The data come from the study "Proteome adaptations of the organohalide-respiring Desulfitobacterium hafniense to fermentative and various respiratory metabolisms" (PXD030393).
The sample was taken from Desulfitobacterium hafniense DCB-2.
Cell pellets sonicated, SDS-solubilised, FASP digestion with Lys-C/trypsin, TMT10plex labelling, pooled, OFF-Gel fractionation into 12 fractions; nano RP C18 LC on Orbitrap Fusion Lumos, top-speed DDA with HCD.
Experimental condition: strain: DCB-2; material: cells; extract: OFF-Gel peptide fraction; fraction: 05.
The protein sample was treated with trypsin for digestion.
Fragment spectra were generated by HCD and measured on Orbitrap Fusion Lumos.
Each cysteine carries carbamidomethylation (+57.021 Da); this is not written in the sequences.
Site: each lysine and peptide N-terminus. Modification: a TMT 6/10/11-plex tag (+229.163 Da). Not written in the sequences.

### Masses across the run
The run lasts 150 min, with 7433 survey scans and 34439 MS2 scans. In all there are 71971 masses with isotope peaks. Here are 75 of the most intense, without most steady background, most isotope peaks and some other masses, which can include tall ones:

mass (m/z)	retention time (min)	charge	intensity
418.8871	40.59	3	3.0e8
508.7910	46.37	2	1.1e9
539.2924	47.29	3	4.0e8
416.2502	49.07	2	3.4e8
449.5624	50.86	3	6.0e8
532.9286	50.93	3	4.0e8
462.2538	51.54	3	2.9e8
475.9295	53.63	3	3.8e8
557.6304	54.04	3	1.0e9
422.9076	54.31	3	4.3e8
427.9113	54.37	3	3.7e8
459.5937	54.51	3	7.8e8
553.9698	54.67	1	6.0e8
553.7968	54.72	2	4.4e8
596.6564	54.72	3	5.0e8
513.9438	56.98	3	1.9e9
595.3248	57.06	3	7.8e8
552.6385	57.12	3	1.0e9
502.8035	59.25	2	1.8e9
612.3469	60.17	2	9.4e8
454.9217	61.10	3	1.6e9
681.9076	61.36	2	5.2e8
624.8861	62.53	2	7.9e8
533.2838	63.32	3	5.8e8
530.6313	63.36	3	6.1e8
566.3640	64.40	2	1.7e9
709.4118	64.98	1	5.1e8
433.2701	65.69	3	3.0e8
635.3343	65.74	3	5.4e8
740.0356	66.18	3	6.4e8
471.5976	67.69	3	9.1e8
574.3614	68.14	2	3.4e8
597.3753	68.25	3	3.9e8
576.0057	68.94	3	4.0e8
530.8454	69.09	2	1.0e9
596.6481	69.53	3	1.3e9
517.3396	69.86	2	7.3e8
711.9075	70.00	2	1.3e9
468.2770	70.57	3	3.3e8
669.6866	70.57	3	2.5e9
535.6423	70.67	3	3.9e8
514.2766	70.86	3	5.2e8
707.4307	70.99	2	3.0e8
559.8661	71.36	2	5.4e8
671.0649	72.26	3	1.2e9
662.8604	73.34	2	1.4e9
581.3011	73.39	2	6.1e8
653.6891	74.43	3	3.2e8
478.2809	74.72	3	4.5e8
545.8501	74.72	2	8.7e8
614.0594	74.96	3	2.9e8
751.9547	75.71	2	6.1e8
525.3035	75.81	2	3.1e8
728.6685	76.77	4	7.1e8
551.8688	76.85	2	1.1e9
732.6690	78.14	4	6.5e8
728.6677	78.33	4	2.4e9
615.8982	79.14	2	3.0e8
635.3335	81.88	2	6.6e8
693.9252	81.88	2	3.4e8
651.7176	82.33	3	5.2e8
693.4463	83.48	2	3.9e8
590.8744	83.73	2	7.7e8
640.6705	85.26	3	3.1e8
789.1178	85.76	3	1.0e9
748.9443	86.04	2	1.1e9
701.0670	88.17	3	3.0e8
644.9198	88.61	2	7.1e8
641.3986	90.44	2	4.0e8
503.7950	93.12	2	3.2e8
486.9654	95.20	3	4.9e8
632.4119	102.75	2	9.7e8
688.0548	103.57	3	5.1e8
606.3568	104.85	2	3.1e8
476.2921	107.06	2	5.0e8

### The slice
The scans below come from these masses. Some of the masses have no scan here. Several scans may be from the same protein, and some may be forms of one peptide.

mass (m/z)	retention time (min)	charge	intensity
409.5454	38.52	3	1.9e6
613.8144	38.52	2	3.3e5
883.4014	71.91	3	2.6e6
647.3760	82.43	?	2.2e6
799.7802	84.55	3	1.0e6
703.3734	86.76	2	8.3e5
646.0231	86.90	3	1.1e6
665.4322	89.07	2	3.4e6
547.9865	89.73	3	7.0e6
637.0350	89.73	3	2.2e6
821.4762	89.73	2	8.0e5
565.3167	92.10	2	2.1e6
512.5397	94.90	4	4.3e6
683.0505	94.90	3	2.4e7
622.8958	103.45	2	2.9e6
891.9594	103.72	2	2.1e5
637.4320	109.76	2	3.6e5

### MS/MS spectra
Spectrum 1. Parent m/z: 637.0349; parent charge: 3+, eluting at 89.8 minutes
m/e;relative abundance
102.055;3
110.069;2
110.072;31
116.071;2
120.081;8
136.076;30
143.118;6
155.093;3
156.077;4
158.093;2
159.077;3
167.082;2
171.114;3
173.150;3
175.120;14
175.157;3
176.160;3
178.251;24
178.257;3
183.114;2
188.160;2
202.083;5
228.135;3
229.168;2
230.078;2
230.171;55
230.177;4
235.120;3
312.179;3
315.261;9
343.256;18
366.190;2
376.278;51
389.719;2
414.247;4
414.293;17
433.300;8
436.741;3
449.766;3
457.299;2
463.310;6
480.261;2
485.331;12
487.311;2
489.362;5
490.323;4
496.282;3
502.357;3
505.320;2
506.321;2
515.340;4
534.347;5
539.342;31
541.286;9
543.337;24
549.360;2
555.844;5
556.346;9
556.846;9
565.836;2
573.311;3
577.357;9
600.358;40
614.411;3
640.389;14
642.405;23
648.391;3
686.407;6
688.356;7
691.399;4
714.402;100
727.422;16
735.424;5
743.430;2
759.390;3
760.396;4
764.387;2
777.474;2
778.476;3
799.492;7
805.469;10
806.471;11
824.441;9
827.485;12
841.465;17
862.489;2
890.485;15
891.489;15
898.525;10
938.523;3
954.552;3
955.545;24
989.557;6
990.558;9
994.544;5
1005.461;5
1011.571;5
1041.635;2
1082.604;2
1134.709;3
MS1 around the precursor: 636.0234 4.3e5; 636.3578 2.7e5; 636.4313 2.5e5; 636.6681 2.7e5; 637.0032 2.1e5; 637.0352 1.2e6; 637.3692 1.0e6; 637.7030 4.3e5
ID: IAADNIAGLNSTYK (very high, 99%)
Source protein: FAD-dependent pyridine nucleotide-disulphide oxidoreductase (Dhaf_1505, B8FP32)
Fragment matches: 136.076 immonium Y | 143.118 internal GL-CO | 171.114 internal GL | 202.083 internal NS | 228.135 internal NI | 230.078 internal DN | 230.171 intact tag | 315.261 a(1) | 343.256 b(1) | 376.278 y(1) | 414.293 b(2) | 485.331 b(3) | 539.342 y(2) | 600.358 b(4) | 640.389 y(3) | 686.407 a(5) | 714.402 b(5) | 727.422 y(4) | 799.492 a(6) | 824.441 y(5)-NH3 | 827.485 b(6) | 841.465 y(5) | 898.525 b(7) | 938.523 b(8)-NH3 | 954.552 y(6) | 955.545 b(8) | 994.544 y(7)-NH3 | 1011.571 y(7) | 1082.604 y(8)

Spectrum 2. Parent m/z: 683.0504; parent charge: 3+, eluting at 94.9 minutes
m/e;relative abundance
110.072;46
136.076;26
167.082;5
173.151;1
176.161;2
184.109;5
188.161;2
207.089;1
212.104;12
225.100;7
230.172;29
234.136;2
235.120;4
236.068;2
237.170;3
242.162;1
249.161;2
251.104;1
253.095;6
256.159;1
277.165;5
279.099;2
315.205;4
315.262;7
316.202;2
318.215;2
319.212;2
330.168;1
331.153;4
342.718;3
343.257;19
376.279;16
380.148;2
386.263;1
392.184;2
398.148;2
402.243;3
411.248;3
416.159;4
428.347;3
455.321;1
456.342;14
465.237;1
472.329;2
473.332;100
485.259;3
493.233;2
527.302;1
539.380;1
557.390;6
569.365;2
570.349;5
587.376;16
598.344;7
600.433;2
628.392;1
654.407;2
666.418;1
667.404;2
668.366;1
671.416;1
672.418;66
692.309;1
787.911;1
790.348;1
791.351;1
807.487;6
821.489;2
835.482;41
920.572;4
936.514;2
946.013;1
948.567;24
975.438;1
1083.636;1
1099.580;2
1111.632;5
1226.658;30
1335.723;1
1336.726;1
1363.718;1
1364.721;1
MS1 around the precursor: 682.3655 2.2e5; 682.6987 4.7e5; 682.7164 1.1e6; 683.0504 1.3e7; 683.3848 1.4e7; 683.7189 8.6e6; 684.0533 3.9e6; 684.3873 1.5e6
ID: LITDYLYDHPNPK (very high, 99%)
Source protein: Transcriptional regulatory protein (Dhaf_1239, B8G181)
Fragment matches: 110.072 immonium H | 136.076 immonium Y | 184.109 internal PN-CO | 212.104 internal PN | 225.100 internal DH-CO | 230.172 intact tag | 235.120 internal HP | 237.170 y(2)^2 | 251.104 internal DY-CO | 253.095 internal DH | 279.099 internal DY | 315.262 a(1) | 330.168 internal ITD | 342.718 y(4)^2 | 343.257 b(1) | 376.279 y(1) | 380.148 internal TDY | 392.184 internal DYL | 411.248 y(5)^2 | 416.159 internal YDH | 428.347 a(2) | 455.321 y(2)-H2O | 456.342 b(2) | 473.332 y(2) | 493.233 internal ITDY | 539.380 b(3)-H2O | 557.390 b(3) | 569.365 y(3)-H2O | 570.349 y(3)-NH3 | 587.376 y(3) | 654.407 b(4)-H2O | 666.418 y(4)-H2O | 667.404 y(4)-NH3 | 672.418 b(4) | 787.911 b(11)^2 | 807.487 a(5) | 821.489 y(5) | 835.482 b(5) | 920.572 a(6) | 936.514 y(6) | 948.567 b(6) | 1083.636 a(7) | 1099.580 y(7) | 1111.632 b(7) | 1226.658 b(8) | 1335.723 a(9) | 1336.726 a(9)+i | 1363.718 b(9) | 1364.721 b(9)+i

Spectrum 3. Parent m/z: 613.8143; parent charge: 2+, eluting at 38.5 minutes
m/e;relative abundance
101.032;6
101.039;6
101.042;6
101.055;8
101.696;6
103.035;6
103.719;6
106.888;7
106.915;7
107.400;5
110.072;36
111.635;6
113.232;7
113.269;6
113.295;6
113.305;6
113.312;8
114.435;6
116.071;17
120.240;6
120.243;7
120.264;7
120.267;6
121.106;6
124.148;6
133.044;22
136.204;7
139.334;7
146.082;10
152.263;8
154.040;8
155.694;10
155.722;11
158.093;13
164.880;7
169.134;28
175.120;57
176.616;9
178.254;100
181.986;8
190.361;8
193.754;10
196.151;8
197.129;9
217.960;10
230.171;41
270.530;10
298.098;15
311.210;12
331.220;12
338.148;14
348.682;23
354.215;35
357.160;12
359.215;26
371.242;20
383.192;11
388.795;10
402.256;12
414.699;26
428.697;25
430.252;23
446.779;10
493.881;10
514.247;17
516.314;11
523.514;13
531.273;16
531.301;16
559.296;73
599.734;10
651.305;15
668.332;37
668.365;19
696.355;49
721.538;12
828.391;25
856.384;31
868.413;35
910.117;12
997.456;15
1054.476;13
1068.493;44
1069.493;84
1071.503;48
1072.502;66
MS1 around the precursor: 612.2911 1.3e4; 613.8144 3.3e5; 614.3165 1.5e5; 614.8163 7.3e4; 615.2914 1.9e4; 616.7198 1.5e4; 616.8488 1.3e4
ID: EAEHCPVR (very high, 99%)
Source protein: Methyltransferase type 11 (Dhaf_3142, B8G0A4)
Fragment matches: 110.072 immonium H | 133.044 immonium C(cam) | 158.093 y(1)-NH3 | 175.120 y(1) | 230.171 intact tag | 331.220 a(1) | 338.148 internal AEH | 348.682 b(4)^2 | 354.215 y(3)-NH3 | 357.160 internal CPV | 359.215 b(1) | 371.242 y(3) | 402.256 a(2) | 428.697 b(5)^2 | 430.252 b(2) | 514.247 y(4)-NH3 | 531.273 y(4) | 531.301 a(3) | 559.296 b(3) | 651.305 y(5)-NH3 | 668.332 y(5) | 696.355 b(4) | 828.391 a(5) | 856.384 b(5) | 868.413 y(7)

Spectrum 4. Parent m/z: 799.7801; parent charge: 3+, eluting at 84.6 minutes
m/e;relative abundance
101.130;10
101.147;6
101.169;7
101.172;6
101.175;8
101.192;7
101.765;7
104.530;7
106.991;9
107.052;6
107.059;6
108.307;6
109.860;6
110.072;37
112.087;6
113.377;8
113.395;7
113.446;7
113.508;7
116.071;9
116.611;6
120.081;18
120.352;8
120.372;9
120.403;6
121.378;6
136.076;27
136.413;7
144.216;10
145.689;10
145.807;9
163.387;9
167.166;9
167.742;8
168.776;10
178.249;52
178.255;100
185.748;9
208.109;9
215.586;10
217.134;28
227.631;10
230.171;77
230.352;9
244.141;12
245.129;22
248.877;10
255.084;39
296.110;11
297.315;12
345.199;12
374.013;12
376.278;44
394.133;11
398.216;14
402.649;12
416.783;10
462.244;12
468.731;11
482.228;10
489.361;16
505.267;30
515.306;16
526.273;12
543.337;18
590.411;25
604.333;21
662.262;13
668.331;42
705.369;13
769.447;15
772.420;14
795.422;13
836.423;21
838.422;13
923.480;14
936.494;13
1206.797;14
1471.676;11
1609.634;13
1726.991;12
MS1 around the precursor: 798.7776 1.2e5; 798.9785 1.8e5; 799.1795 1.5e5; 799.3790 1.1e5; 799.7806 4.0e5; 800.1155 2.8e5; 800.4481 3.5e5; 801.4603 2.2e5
ID: IAEHDQQNNSSLLQTLK (high, 90%)
Source protein: Transcriptional regulator, CdaR (Dhaf_0319, B8G0W7)
Fragment matches: 110.072 immonium H | 230.171 intact tag | 376.278 y(1) | 398.216 b(5)^2 | 462.244 b(6)^2 | 489.361 y(2) | 526.273 b(7)^2 | 543.337 b(3) | 590.411 y(3) | 795.422 b(5) | 923.480 b(6)

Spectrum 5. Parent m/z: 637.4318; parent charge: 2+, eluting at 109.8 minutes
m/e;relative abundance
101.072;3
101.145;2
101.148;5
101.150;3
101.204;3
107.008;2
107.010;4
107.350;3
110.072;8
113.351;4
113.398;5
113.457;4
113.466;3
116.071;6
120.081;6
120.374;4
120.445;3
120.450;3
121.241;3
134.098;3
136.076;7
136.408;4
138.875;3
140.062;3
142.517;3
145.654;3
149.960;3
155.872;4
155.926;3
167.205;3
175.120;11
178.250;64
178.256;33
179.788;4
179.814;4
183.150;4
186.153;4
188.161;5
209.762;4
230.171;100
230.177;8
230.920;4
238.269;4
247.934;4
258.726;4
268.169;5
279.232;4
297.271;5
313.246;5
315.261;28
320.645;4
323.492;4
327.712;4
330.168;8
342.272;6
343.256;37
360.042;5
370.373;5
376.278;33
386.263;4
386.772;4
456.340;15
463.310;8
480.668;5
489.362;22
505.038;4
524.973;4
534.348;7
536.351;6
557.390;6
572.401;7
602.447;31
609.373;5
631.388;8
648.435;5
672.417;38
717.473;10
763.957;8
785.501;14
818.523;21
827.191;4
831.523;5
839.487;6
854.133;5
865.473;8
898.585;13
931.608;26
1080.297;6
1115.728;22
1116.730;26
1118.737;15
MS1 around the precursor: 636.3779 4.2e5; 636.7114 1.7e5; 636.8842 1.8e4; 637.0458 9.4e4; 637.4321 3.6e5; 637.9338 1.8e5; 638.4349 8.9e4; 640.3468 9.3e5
ID: IITDLLK (high, 85%); ILTDILK (very low, 10%)
Leucine and isoleucine cannot be told apart here.
Source protein: 3'-5' exonuclease DinG (dinG, B8FZZ1)
Fragment matches (first sequence): 230.171 intact tag | 315.261 a(1) | 330.168 internal ITD | 343.256 b(1) | 376.278 y(1) | 456.340 b(2) | 489.362 y(2) | 557.390 b(3) | 602.447 y(3) | 672.417 b(4) | 717.473 y(4) | 785.501 b(5) | 818.523 y(5) | 898.585 b(6) | 931.608 y(6)

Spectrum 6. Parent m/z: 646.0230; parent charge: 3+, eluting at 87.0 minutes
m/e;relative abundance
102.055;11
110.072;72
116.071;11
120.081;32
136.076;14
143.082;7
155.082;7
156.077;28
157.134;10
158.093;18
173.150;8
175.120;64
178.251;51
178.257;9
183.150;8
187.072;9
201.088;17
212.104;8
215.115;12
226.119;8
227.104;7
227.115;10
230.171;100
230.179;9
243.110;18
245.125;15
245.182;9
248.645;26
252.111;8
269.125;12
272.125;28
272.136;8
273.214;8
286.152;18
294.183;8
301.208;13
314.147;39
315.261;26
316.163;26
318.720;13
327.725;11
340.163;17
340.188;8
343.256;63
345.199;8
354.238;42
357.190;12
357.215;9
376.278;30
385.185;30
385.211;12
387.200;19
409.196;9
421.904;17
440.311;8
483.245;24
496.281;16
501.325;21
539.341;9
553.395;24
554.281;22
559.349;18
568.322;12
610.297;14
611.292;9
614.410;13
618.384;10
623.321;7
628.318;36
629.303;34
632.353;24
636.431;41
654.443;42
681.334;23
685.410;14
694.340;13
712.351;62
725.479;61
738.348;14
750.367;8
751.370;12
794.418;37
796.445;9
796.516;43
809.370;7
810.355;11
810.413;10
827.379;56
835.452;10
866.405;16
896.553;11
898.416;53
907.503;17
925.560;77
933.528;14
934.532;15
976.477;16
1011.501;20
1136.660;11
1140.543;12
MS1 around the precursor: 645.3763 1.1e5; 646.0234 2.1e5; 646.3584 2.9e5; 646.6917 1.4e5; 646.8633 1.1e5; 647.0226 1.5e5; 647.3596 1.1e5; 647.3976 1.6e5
ID: IPLTAAELADGTAGHNR (very high, 99%)
Source protein: Transcriptional regulator, CdaR (Dhaf_0319, B8G0W7)
Fragment matches: 102.055 immonium E | 110.072 immonium H | 158.093 y(1)-NH3 | 175.120 y(1) | 230.171 intact tag | 272.125 internal AAE | 272.136 y(2)-NH3 | 315.261 a(1) | 343.256 b(1) | 357.215 internal LTAA | 385.211 internal AAEL | 409.196 y(3)-NH3 | 440.311 b(2) | 483.245 y(4) | 553.395 b(3) | 554.281 y(5) | 636.431 b(4)-H2O | 654.443 b(4) | 694.340 y(7)-H2O | 712.351 y(7) | 725.479 b(5) | 796.516 b(6) | 809.370 y(8)-H2O | 810.355 y(8)-NH3 | 827.379 y(8) | 898.416 y(9) | 925.560 b(7) | 1011.501 y(10) | 1140.543 y(11)

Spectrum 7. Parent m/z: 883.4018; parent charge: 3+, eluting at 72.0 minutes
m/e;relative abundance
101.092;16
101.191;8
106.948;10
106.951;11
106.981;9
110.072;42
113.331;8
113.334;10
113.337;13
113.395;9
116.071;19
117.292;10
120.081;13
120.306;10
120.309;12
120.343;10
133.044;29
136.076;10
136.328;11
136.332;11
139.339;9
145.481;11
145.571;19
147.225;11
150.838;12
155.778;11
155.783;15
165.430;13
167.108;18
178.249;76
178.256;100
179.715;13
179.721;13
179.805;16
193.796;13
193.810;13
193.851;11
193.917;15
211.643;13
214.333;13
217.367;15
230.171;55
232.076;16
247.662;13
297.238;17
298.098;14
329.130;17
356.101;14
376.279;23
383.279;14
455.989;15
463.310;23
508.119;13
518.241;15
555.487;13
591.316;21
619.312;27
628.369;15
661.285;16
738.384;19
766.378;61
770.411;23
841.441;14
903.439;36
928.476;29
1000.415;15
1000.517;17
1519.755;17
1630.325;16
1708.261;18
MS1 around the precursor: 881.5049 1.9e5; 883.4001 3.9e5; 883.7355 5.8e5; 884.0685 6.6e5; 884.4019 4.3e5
ID: TQCFHCEEPACASACFSK (very high, 98%)
Source protein: 4Fe-4S ferredoxin iron-sulfur binding domain protein (Dhaf_4620, B8FXM0)
Fragment matches: 110.072 immonium H | 120.081 immonium F | 133.044 immonium C(cam) | 230.171 intact tag | 329.130 internal PAC | 376.279 y(1) | 463.310 y(2) | 591.316 a(3) | 619.312 b(3) | 661.285 b(8)^2 | 738.384 a(4) | 766.378 b(4) | 770.411 y(4) | 841.441 y(5) | 903.439 b(5) | 928.476 y(6)

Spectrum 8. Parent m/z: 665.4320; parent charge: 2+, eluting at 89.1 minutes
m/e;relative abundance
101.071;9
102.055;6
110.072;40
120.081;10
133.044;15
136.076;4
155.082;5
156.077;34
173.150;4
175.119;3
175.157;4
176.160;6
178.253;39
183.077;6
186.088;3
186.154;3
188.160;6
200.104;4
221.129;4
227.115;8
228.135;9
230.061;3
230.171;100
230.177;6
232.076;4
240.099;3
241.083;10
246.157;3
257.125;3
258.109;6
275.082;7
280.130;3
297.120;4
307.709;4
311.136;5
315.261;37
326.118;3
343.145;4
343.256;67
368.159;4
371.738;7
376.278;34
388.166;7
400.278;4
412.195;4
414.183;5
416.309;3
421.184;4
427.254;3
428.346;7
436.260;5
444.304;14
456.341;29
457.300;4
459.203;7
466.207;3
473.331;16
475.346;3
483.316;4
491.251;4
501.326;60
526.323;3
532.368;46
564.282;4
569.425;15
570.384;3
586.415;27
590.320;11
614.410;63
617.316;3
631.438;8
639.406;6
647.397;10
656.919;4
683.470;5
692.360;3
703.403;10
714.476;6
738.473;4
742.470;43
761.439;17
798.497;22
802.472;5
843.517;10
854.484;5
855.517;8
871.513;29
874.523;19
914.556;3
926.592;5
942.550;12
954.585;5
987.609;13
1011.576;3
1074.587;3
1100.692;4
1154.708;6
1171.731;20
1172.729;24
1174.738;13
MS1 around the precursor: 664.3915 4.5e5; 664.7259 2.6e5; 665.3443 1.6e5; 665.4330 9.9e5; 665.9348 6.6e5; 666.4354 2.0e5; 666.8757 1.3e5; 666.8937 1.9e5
ID: LILNDGVK (very high, 99%)
Source protein: FAD-dependent pyridine nucleotide-disulphide oxidoreductase (Dhaf_1505, B8FP32)
Fragment matches: 230.171 intact tag | 315.261 a(1) | 343.256 b(1) | 376.278 y(1) | 428.346 a(2) | 456.341 b(2) | 475.346 y(2) | 532.368 y(3) | 569.425 b(3) | 647.397 y(4) | 656.919 p-NH3^2 | 683.470 b(4) | 761.439 y(5) | 798.497 b(5) | 855.517 b(6) | 874.523 y(6) | 926.592 a(7) | 954.585 b(7) | 987.609 y(7)

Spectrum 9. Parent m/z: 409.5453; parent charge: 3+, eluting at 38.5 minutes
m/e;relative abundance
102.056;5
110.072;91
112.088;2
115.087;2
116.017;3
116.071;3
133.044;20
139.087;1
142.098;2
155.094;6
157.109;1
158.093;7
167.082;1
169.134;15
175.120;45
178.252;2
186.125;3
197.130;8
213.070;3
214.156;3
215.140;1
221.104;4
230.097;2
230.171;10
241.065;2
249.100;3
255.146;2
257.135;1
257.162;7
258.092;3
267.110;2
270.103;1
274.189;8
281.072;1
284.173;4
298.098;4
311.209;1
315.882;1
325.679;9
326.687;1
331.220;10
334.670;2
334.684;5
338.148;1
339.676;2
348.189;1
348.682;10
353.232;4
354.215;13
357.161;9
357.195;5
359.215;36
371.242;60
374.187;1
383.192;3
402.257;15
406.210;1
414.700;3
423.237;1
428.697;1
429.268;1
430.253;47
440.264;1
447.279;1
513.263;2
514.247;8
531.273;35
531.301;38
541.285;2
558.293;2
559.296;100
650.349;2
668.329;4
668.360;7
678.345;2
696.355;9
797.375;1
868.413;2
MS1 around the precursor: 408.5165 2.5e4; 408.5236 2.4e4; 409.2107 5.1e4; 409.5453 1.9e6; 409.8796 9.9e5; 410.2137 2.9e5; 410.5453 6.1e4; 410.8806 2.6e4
Same neutral mass as scan 3, at another charge and at about the same time. The peaks in common include that scan's b(4), b(4)^2, b(5)^2, y(1), y(3), y(4), y(5) and y(7).
ID: EAEHCPVR (very high, 99%)
Source protein: Methyltransferase type 11 (Dhaf_3142, B8G0A4)
Fragment matches: 102.056 immonium E | 110.072 immonium H | 112.088 immonium R-NH3 | 133.044 immonium C(cam) | 157.109 y(1)-H2O | 158.093 y(1)-NH3 | 169.134 internal PV-CO | 175.120 y(1) | 186.125 y(3)^2 | 197.130 internal PV | 230.097 internal CP-CO | 230.171 intact tag | 249.100 internal EH-H2O | 257.162 y(2)-NH3 | 258.092 internal CP | 267.110 internal EH | 270.103 internal HC-CO | 274.189 y(2) | 298.098 internal HC | 331.220 a(1) | 334.670 y(5)^2 | 338.148 internal AEH | 339.676 b(4)-H2O^2 | 348.682 b(4)^2 | 353.232 y(3)-H2O | 354.215 y(3)-NH3 | 357.161 internal CPV | 359.215 b(1) | 371.242 y(3) | 402.257 a(2) | 428.697 b(5)^2 | 430.253 b(2) | 513.263 y(4)-H2O | 514.247 y(4)-NH3 | 531.273 y(4) | 531.301 a(3) | 541.285 b(3)-H2O | 559.296 b(3) | 668.329 y(5) | 668.360 a(4) | 678.345 b(4)-H2O | 696.355 b(4) | 797.375 y(6) | 868.413 y(7)

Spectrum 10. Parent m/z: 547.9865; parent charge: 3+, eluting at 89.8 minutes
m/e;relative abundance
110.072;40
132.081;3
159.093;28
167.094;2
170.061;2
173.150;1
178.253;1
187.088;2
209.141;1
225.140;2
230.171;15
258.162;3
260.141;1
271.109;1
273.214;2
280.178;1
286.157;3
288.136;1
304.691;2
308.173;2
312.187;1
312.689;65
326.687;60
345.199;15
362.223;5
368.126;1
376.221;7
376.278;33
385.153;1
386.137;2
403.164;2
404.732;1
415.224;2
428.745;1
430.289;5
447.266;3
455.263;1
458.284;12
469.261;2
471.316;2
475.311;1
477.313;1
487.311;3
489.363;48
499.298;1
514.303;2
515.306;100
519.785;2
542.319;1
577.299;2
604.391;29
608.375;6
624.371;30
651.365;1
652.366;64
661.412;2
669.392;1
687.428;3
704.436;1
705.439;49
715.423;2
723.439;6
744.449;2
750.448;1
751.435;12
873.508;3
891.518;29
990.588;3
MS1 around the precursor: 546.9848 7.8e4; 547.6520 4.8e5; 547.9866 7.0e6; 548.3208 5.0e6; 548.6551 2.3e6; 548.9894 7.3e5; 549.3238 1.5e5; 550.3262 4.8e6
ID: DLGHVWTDIK (very high, 99%)
Source protein: Uncharacterized protein (Dhaf_0076, B8FY40)
Fragment matches: 110.072 immonium H | 159.093 immonium W | 230.171 intact tag | 258.162 internal VW-CO | 260.141 internal WT-CO | 286.157 internal VW | 288.136 internal WT | 308.173 internal LGH | 326.687 b(4)^2 | 345.199 b(1) | 376.221 b(5)^2 | 376.278 y(1) | 385.153 internal WTD-H2O | 403.164 internal WTD | 430.289 a(2) | 458.284 b(2) | 469.261 b(6)^2 | 487.311 a(3) | 489.363 y(2) | 515.306 b(3) | 519.785 b(7)^2 | 577.299 b(8)^2 | 604.391 y(3) | 624.371 a(4) | 652.366 b(4) | 687.428 y(4)-H2O | 705.439 y(4) | 723.439 a(5) | 751.435 b(5) | 873.508 y(5)-H2O | 891.518 y(5) | 990.588 y(6)

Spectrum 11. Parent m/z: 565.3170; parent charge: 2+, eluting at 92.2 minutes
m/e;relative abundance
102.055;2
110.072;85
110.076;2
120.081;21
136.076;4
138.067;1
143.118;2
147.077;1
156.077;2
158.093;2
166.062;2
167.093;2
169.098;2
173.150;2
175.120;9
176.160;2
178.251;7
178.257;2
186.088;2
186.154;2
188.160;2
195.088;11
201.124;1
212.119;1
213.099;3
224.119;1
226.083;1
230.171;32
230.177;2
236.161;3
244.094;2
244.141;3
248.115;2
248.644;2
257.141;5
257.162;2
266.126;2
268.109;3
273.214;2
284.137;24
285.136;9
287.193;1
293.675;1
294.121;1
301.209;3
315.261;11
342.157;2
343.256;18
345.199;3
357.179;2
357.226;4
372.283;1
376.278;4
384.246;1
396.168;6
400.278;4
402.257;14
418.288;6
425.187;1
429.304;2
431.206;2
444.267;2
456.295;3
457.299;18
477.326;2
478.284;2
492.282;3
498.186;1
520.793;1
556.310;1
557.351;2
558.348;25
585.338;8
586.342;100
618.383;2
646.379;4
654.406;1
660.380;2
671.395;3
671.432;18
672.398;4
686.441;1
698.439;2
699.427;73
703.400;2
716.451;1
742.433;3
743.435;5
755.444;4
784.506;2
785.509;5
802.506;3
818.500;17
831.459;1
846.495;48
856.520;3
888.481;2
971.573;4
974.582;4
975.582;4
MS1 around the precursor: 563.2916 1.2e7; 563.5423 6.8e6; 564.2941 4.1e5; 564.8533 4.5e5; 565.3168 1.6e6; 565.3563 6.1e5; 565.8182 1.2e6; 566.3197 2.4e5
ID: LQDIFQH (moderate, 80%); something unlisted (very low, 20%)
Source protein: Transcriptional regulator, CdaR (Dhaf_0319, B8G0W7), if the peptide is right
Fragment matches: 110.072 immonium H | 120.081 immonium F | 138.067 y(1)-H2O | 156.077 y(1) | 230.171 intact tag | 244.094 internal QD | 266.126 y(2)-H2O | 284.137 y(2) | 315.261 a(1) | 343.256 b(1) | 357.179 internal QDI | 431.206 y(3) | 556.310 p-H2O^2 | 558.348 a(3) | 586.342 b(3) | 671.432 a(4) | 699.427 b(4) | 818.500 a(5) | 846.495 b(5)

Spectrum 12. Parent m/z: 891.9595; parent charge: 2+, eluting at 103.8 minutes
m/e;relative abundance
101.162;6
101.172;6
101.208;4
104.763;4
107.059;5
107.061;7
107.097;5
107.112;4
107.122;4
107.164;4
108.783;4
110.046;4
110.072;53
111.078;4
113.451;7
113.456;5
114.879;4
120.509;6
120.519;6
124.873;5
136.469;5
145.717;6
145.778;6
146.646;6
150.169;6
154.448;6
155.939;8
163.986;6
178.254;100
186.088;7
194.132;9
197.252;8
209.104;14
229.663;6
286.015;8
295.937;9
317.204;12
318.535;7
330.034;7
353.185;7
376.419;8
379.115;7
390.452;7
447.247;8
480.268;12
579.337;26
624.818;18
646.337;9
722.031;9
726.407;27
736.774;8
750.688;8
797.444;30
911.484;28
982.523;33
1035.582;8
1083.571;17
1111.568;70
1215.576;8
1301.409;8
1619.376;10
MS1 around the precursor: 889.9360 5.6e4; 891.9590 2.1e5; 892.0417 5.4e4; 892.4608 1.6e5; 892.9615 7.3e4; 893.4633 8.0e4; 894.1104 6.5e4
ID: no confident match

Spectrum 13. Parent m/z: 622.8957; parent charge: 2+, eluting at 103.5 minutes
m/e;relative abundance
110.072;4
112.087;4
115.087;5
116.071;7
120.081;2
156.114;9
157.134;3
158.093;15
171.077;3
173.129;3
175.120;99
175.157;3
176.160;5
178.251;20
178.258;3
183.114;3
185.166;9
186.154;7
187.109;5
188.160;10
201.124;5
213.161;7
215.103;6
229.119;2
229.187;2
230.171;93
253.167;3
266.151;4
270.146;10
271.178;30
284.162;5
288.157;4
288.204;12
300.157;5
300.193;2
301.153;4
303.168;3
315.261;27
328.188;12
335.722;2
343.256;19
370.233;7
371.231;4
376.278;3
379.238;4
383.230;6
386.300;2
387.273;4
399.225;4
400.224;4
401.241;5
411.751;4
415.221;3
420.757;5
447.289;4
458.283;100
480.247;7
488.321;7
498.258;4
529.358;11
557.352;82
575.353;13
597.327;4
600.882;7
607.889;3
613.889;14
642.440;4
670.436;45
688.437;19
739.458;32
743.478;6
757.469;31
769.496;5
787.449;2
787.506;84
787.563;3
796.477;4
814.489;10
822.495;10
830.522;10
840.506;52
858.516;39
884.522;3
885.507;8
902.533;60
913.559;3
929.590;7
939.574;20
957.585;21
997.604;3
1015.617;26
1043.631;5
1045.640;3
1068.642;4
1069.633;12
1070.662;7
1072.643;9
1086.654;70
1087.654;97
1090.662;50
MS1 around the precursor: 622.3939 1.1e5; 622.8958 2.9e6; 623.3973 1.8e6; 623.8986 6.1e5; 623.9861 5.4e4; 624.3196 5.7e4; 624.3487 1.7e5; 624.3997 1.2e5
ID: IDVISTVIR (very high, 99%)
Source protein: FAD-dependent pyridine nucleotide-disulphide oxidoreductase (Dhaf_1505, B8FP32)
Fragment matches: 112.087 immonium R-NH3 | 158.093 y(1)-NH3 | 173.129 internal IS-CO | 175.120 y(1) | 183.114 internal IS-H2O | 185.166 internal VI-CO | 187.109 internal DV-CO | 201.124 internal IS | 213.161 internal VI | 215.103 internal DV | 230.171 intact tag | 270.146 internal STV-H2O | 271.178 y(2)-NH3 | 288.157 internal STV | 288.204 y(2) | 300.193 internal VIS | 315.261 a(1) | 328.188 internal DVI | 343.256 b(1) | 387.273 y(3) | 401.241 internal VIST | 415.221 internal DVIS | 458.283 b(2) | 488.321 y(4) | 529.358 a(3) | 557.352 b(3) | 575.353 y(5) | 613.889 p-H2O^2 | 642.440 a(4) | 670.436 b(4) | 688.437 y(6) | 739.458 b(5)-H2O | 757.469 b(5) | 769.496 y(7)-H2O | 787.506 y(7) | 830.522 a(6) | 840.506 b(6)-H2O | 858.516 b(6) | 884.522 y(8)-H2O | 885.507 y(8)-NH3 | 902.533 y(8) | 929.590 a(7) | 939.574 b(7)-H2O | 957.585 b(7) | 1070.662 b(8)

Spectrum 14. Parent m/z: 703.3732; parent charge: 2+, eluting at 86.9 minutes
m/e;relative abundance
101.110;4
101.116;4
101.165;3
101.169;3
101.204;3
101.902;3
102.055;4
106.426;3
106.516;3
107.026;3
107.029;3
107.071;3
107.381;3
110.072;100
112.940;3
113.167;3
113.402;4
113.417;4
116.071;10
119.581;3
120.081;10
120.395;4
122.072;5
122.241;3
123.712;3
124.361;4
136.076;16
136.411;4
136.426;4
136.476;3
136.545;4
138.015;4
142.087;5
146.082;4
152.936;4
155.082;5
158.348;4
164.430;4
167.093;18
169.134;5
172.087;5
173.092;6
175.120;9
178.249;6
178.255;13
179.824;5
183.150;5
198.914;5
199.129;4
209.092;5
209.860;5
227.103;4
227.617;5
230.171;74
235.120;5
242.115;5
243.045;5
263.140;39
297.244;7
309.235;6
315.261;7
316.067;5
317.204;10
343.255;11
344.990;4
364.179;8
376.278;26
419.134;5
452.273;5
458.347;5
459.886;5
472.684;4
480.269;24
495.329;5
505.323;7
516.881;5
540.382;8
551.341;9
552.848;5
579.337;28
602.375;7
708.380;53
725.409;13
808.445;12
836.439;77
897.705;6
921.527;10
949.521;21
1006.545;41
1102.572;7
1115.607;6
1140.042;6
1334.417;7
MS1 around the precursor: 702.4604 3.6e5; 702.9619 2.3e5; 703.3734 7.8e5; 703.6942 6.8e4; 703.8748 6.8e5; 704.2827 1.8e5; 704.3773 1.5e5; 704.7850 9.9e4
ID: SYVEQIGHPF (very high, 99%)
Source protein: Transcriptional regulatory protein (Dhaf_1239, B8G181)
Fragment matches: 102.055 immonium E | 110.072 immonium H | 120.081 immonium F | 136.076 immonium Y | 230.171 intact tag | 235.120 internal HP | 263.140 y(2) | 317.204 b(1) | 452.273 a(2) | 480.269 b(2) | 551.341 a(3) | 579.337 b(3) | 708.380 b(4) | 808.445 a(5) | 836.439 b(5) | 921.527 a(6) | 949.521 b(6) | 1006.545 b(7)

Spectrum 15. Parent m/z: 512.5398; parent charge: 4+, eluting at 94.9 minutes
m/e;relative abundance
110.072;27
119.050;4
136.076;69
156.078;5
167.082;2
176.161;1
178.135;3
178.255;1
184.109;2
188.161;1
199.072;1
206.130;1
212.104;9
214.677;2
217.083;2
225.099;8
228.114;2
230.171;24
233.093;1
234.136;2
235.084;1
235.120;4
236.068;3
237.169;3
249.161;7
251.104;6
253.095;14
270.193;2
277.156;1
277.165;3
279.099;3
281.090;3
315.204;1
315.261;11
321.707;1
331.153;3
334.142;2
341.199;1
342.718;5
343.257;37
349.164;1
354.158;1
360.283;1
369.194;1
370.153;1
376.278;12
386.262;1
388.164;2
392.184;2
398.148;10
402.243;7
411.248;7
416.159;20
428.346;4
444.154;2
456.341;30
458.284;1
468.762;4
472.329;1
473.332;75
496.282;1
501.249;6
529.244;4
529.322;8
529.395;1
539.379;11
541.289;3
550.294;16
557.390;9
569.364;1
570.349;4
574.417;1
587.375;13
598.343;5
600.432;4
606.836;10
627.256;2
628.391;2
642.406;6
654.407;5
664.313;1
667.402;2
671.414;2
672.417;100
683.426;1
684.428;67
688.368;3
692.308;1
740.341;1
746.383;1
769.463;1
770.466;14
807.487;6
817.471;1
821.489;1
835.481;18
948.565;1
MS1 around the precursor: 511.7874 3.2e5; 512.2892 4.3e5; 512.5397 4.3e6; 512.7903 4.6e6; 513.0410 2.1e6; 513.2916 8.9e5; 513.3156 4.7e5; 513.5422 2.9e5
Same neutral mass as scan 2, at another charge and at about the same time. Recurring here: scan 2's b(6), y(1), y(2), y(2)^2, y(3), y(4)^2, y(5) and y(5)^2.
ID: LITDYLYDHPNPK (very high, 99%)
Source protein: Transcriptional regulatory protein (Dhaf_1239, B8G181)
Fragment matches: 110.072 immonium H | 136.076 immonium Y | 184.109 internal PN-CO | 199.072 internal TD-H2O | 212.104 internal PN | 217.083 internal TD | 225.099 internal DH-CO | 230.171 intact tag | 235.120 internal HP | 237.169 y(2)^2 | 249.161 internal YL-CO | 251.104 internal DY-CO | 253.095 internal DH | 277.156 internal YL | 279.099 internal DY | 315.261 a(1) | 342.718 y(4)^2 | 343.257 b(1) | 349.164 internal HPN | 376.278 y(1) | 392.184 internal DYL | 411.248 y(5)^2 | 416.159 internal YDH | 428.346 a(2) | 456.341 b(2) | 468.762 y(6)^2 | 473.332 y(2) | 529.244 internal LYDH | 529.395 a(3) | 539.379 b(3)-H2O | 541.289 y(7)-H2O^2 | 550.294 y(7)^2 | 557.390 b(3) | 569.364 y(3)-H2O | 570.349 y(3)-NH3 | 587.375 y(3) | 606.836 y(8)^2 | 654.407 b(4)-H2O | 667.402 y(4)-NH3 | 672.417 b(4) | 684.428 y(4) | 688.368 y(9)^2 | 807.487 a(5) | 817.471 b(5)-H2O | 821.489 y(5) | 835.481 b(5) | 948.565 b(6)

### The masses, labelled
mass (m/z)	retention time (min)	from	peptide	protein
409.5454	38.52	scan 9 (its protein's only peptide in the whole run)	EAEHCPVR	Methyltransferase type 11 (B8G0A4) (rests on one peptide)
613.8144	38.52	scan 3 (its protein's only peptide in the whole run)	EAEHCPVR	Methyltransferase type 11 (B8G0A4) (rests on one peptide)
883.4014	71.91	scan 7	TQCFHCEEPACASACFSK	4Fe-4S ferredoxin iron-sulfur binding domain protein (B8FXM0)
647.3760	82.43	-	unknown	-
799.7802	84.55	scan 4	IAEHDQQNNSSLLQTLK	Transcriptional regulator, CdaR (B8G0W7)
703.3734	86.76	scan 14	SYVEQIGHPF	Transcriptional regulatory protein (B8G181)
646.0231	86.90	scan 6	IPLTAAELADGTAGHNR	Transcriptional regulator, CdaR (B8G0W7)
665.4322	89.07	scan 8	LILNDGVK	FAD-dependent pyridine nucleotide-disulphide oxidoreductase (B8FP32)
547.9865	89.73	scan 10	DLGHVWTDIK	Uncharacterized protein (B8FY40)
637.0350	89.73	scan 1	IAADNIAGLNSTYK	FAD-dependent pyridine nucleotide-disulphide oxidoreductase (B8FP32)
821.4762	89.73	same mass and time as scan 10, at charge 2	DLGHVWTDIK	Uncharacterized protein (B8FY40)
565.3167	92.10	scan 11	LQDIFQH (uncertain)	Transcriptional regulator, CdaR (B8G0W7), if the peptide is right
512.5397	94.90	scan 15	LITDYLYDHPNPK	Transcriptional regulatory protein (B8G181)
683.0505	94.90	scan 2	LITDYLYDHPNPK	Transcriptional regulatory protein (B8G181)
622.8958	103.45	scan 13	IDVISTVIR	FAD-dependent pyridine nucleotide-disulphide oxidoreductase (B8FP32)
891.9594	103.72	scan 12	unknown	-
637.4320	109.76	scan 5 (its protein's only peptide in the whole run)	IITDLLK	dinG (rests on one peptide)

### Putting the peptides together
- Scans 1, 8 and 13: 3 peptides of FAD-dependent pyridine nucleotide-disulphide oxidoreductase (Dhaf_1505, B8FP32). These scans cover residues 209-216, 311-324 and 403-411 of its 581 residues.
- Scans 2, 14 and 15: 2 peptides of Transcriptional regulatory protein (Dhaf_1239, B8G181). These scans cover residues 21-30 and 166-178 of its 225 residues.
- Scans 4 and 6: 2 peptides of Transcriptional regulator, CdaR (Dhaf_0319, B8G0W7). These scans cover residues 303-319 and 436-452 of its 518 residues. Scan 11 may belong here too.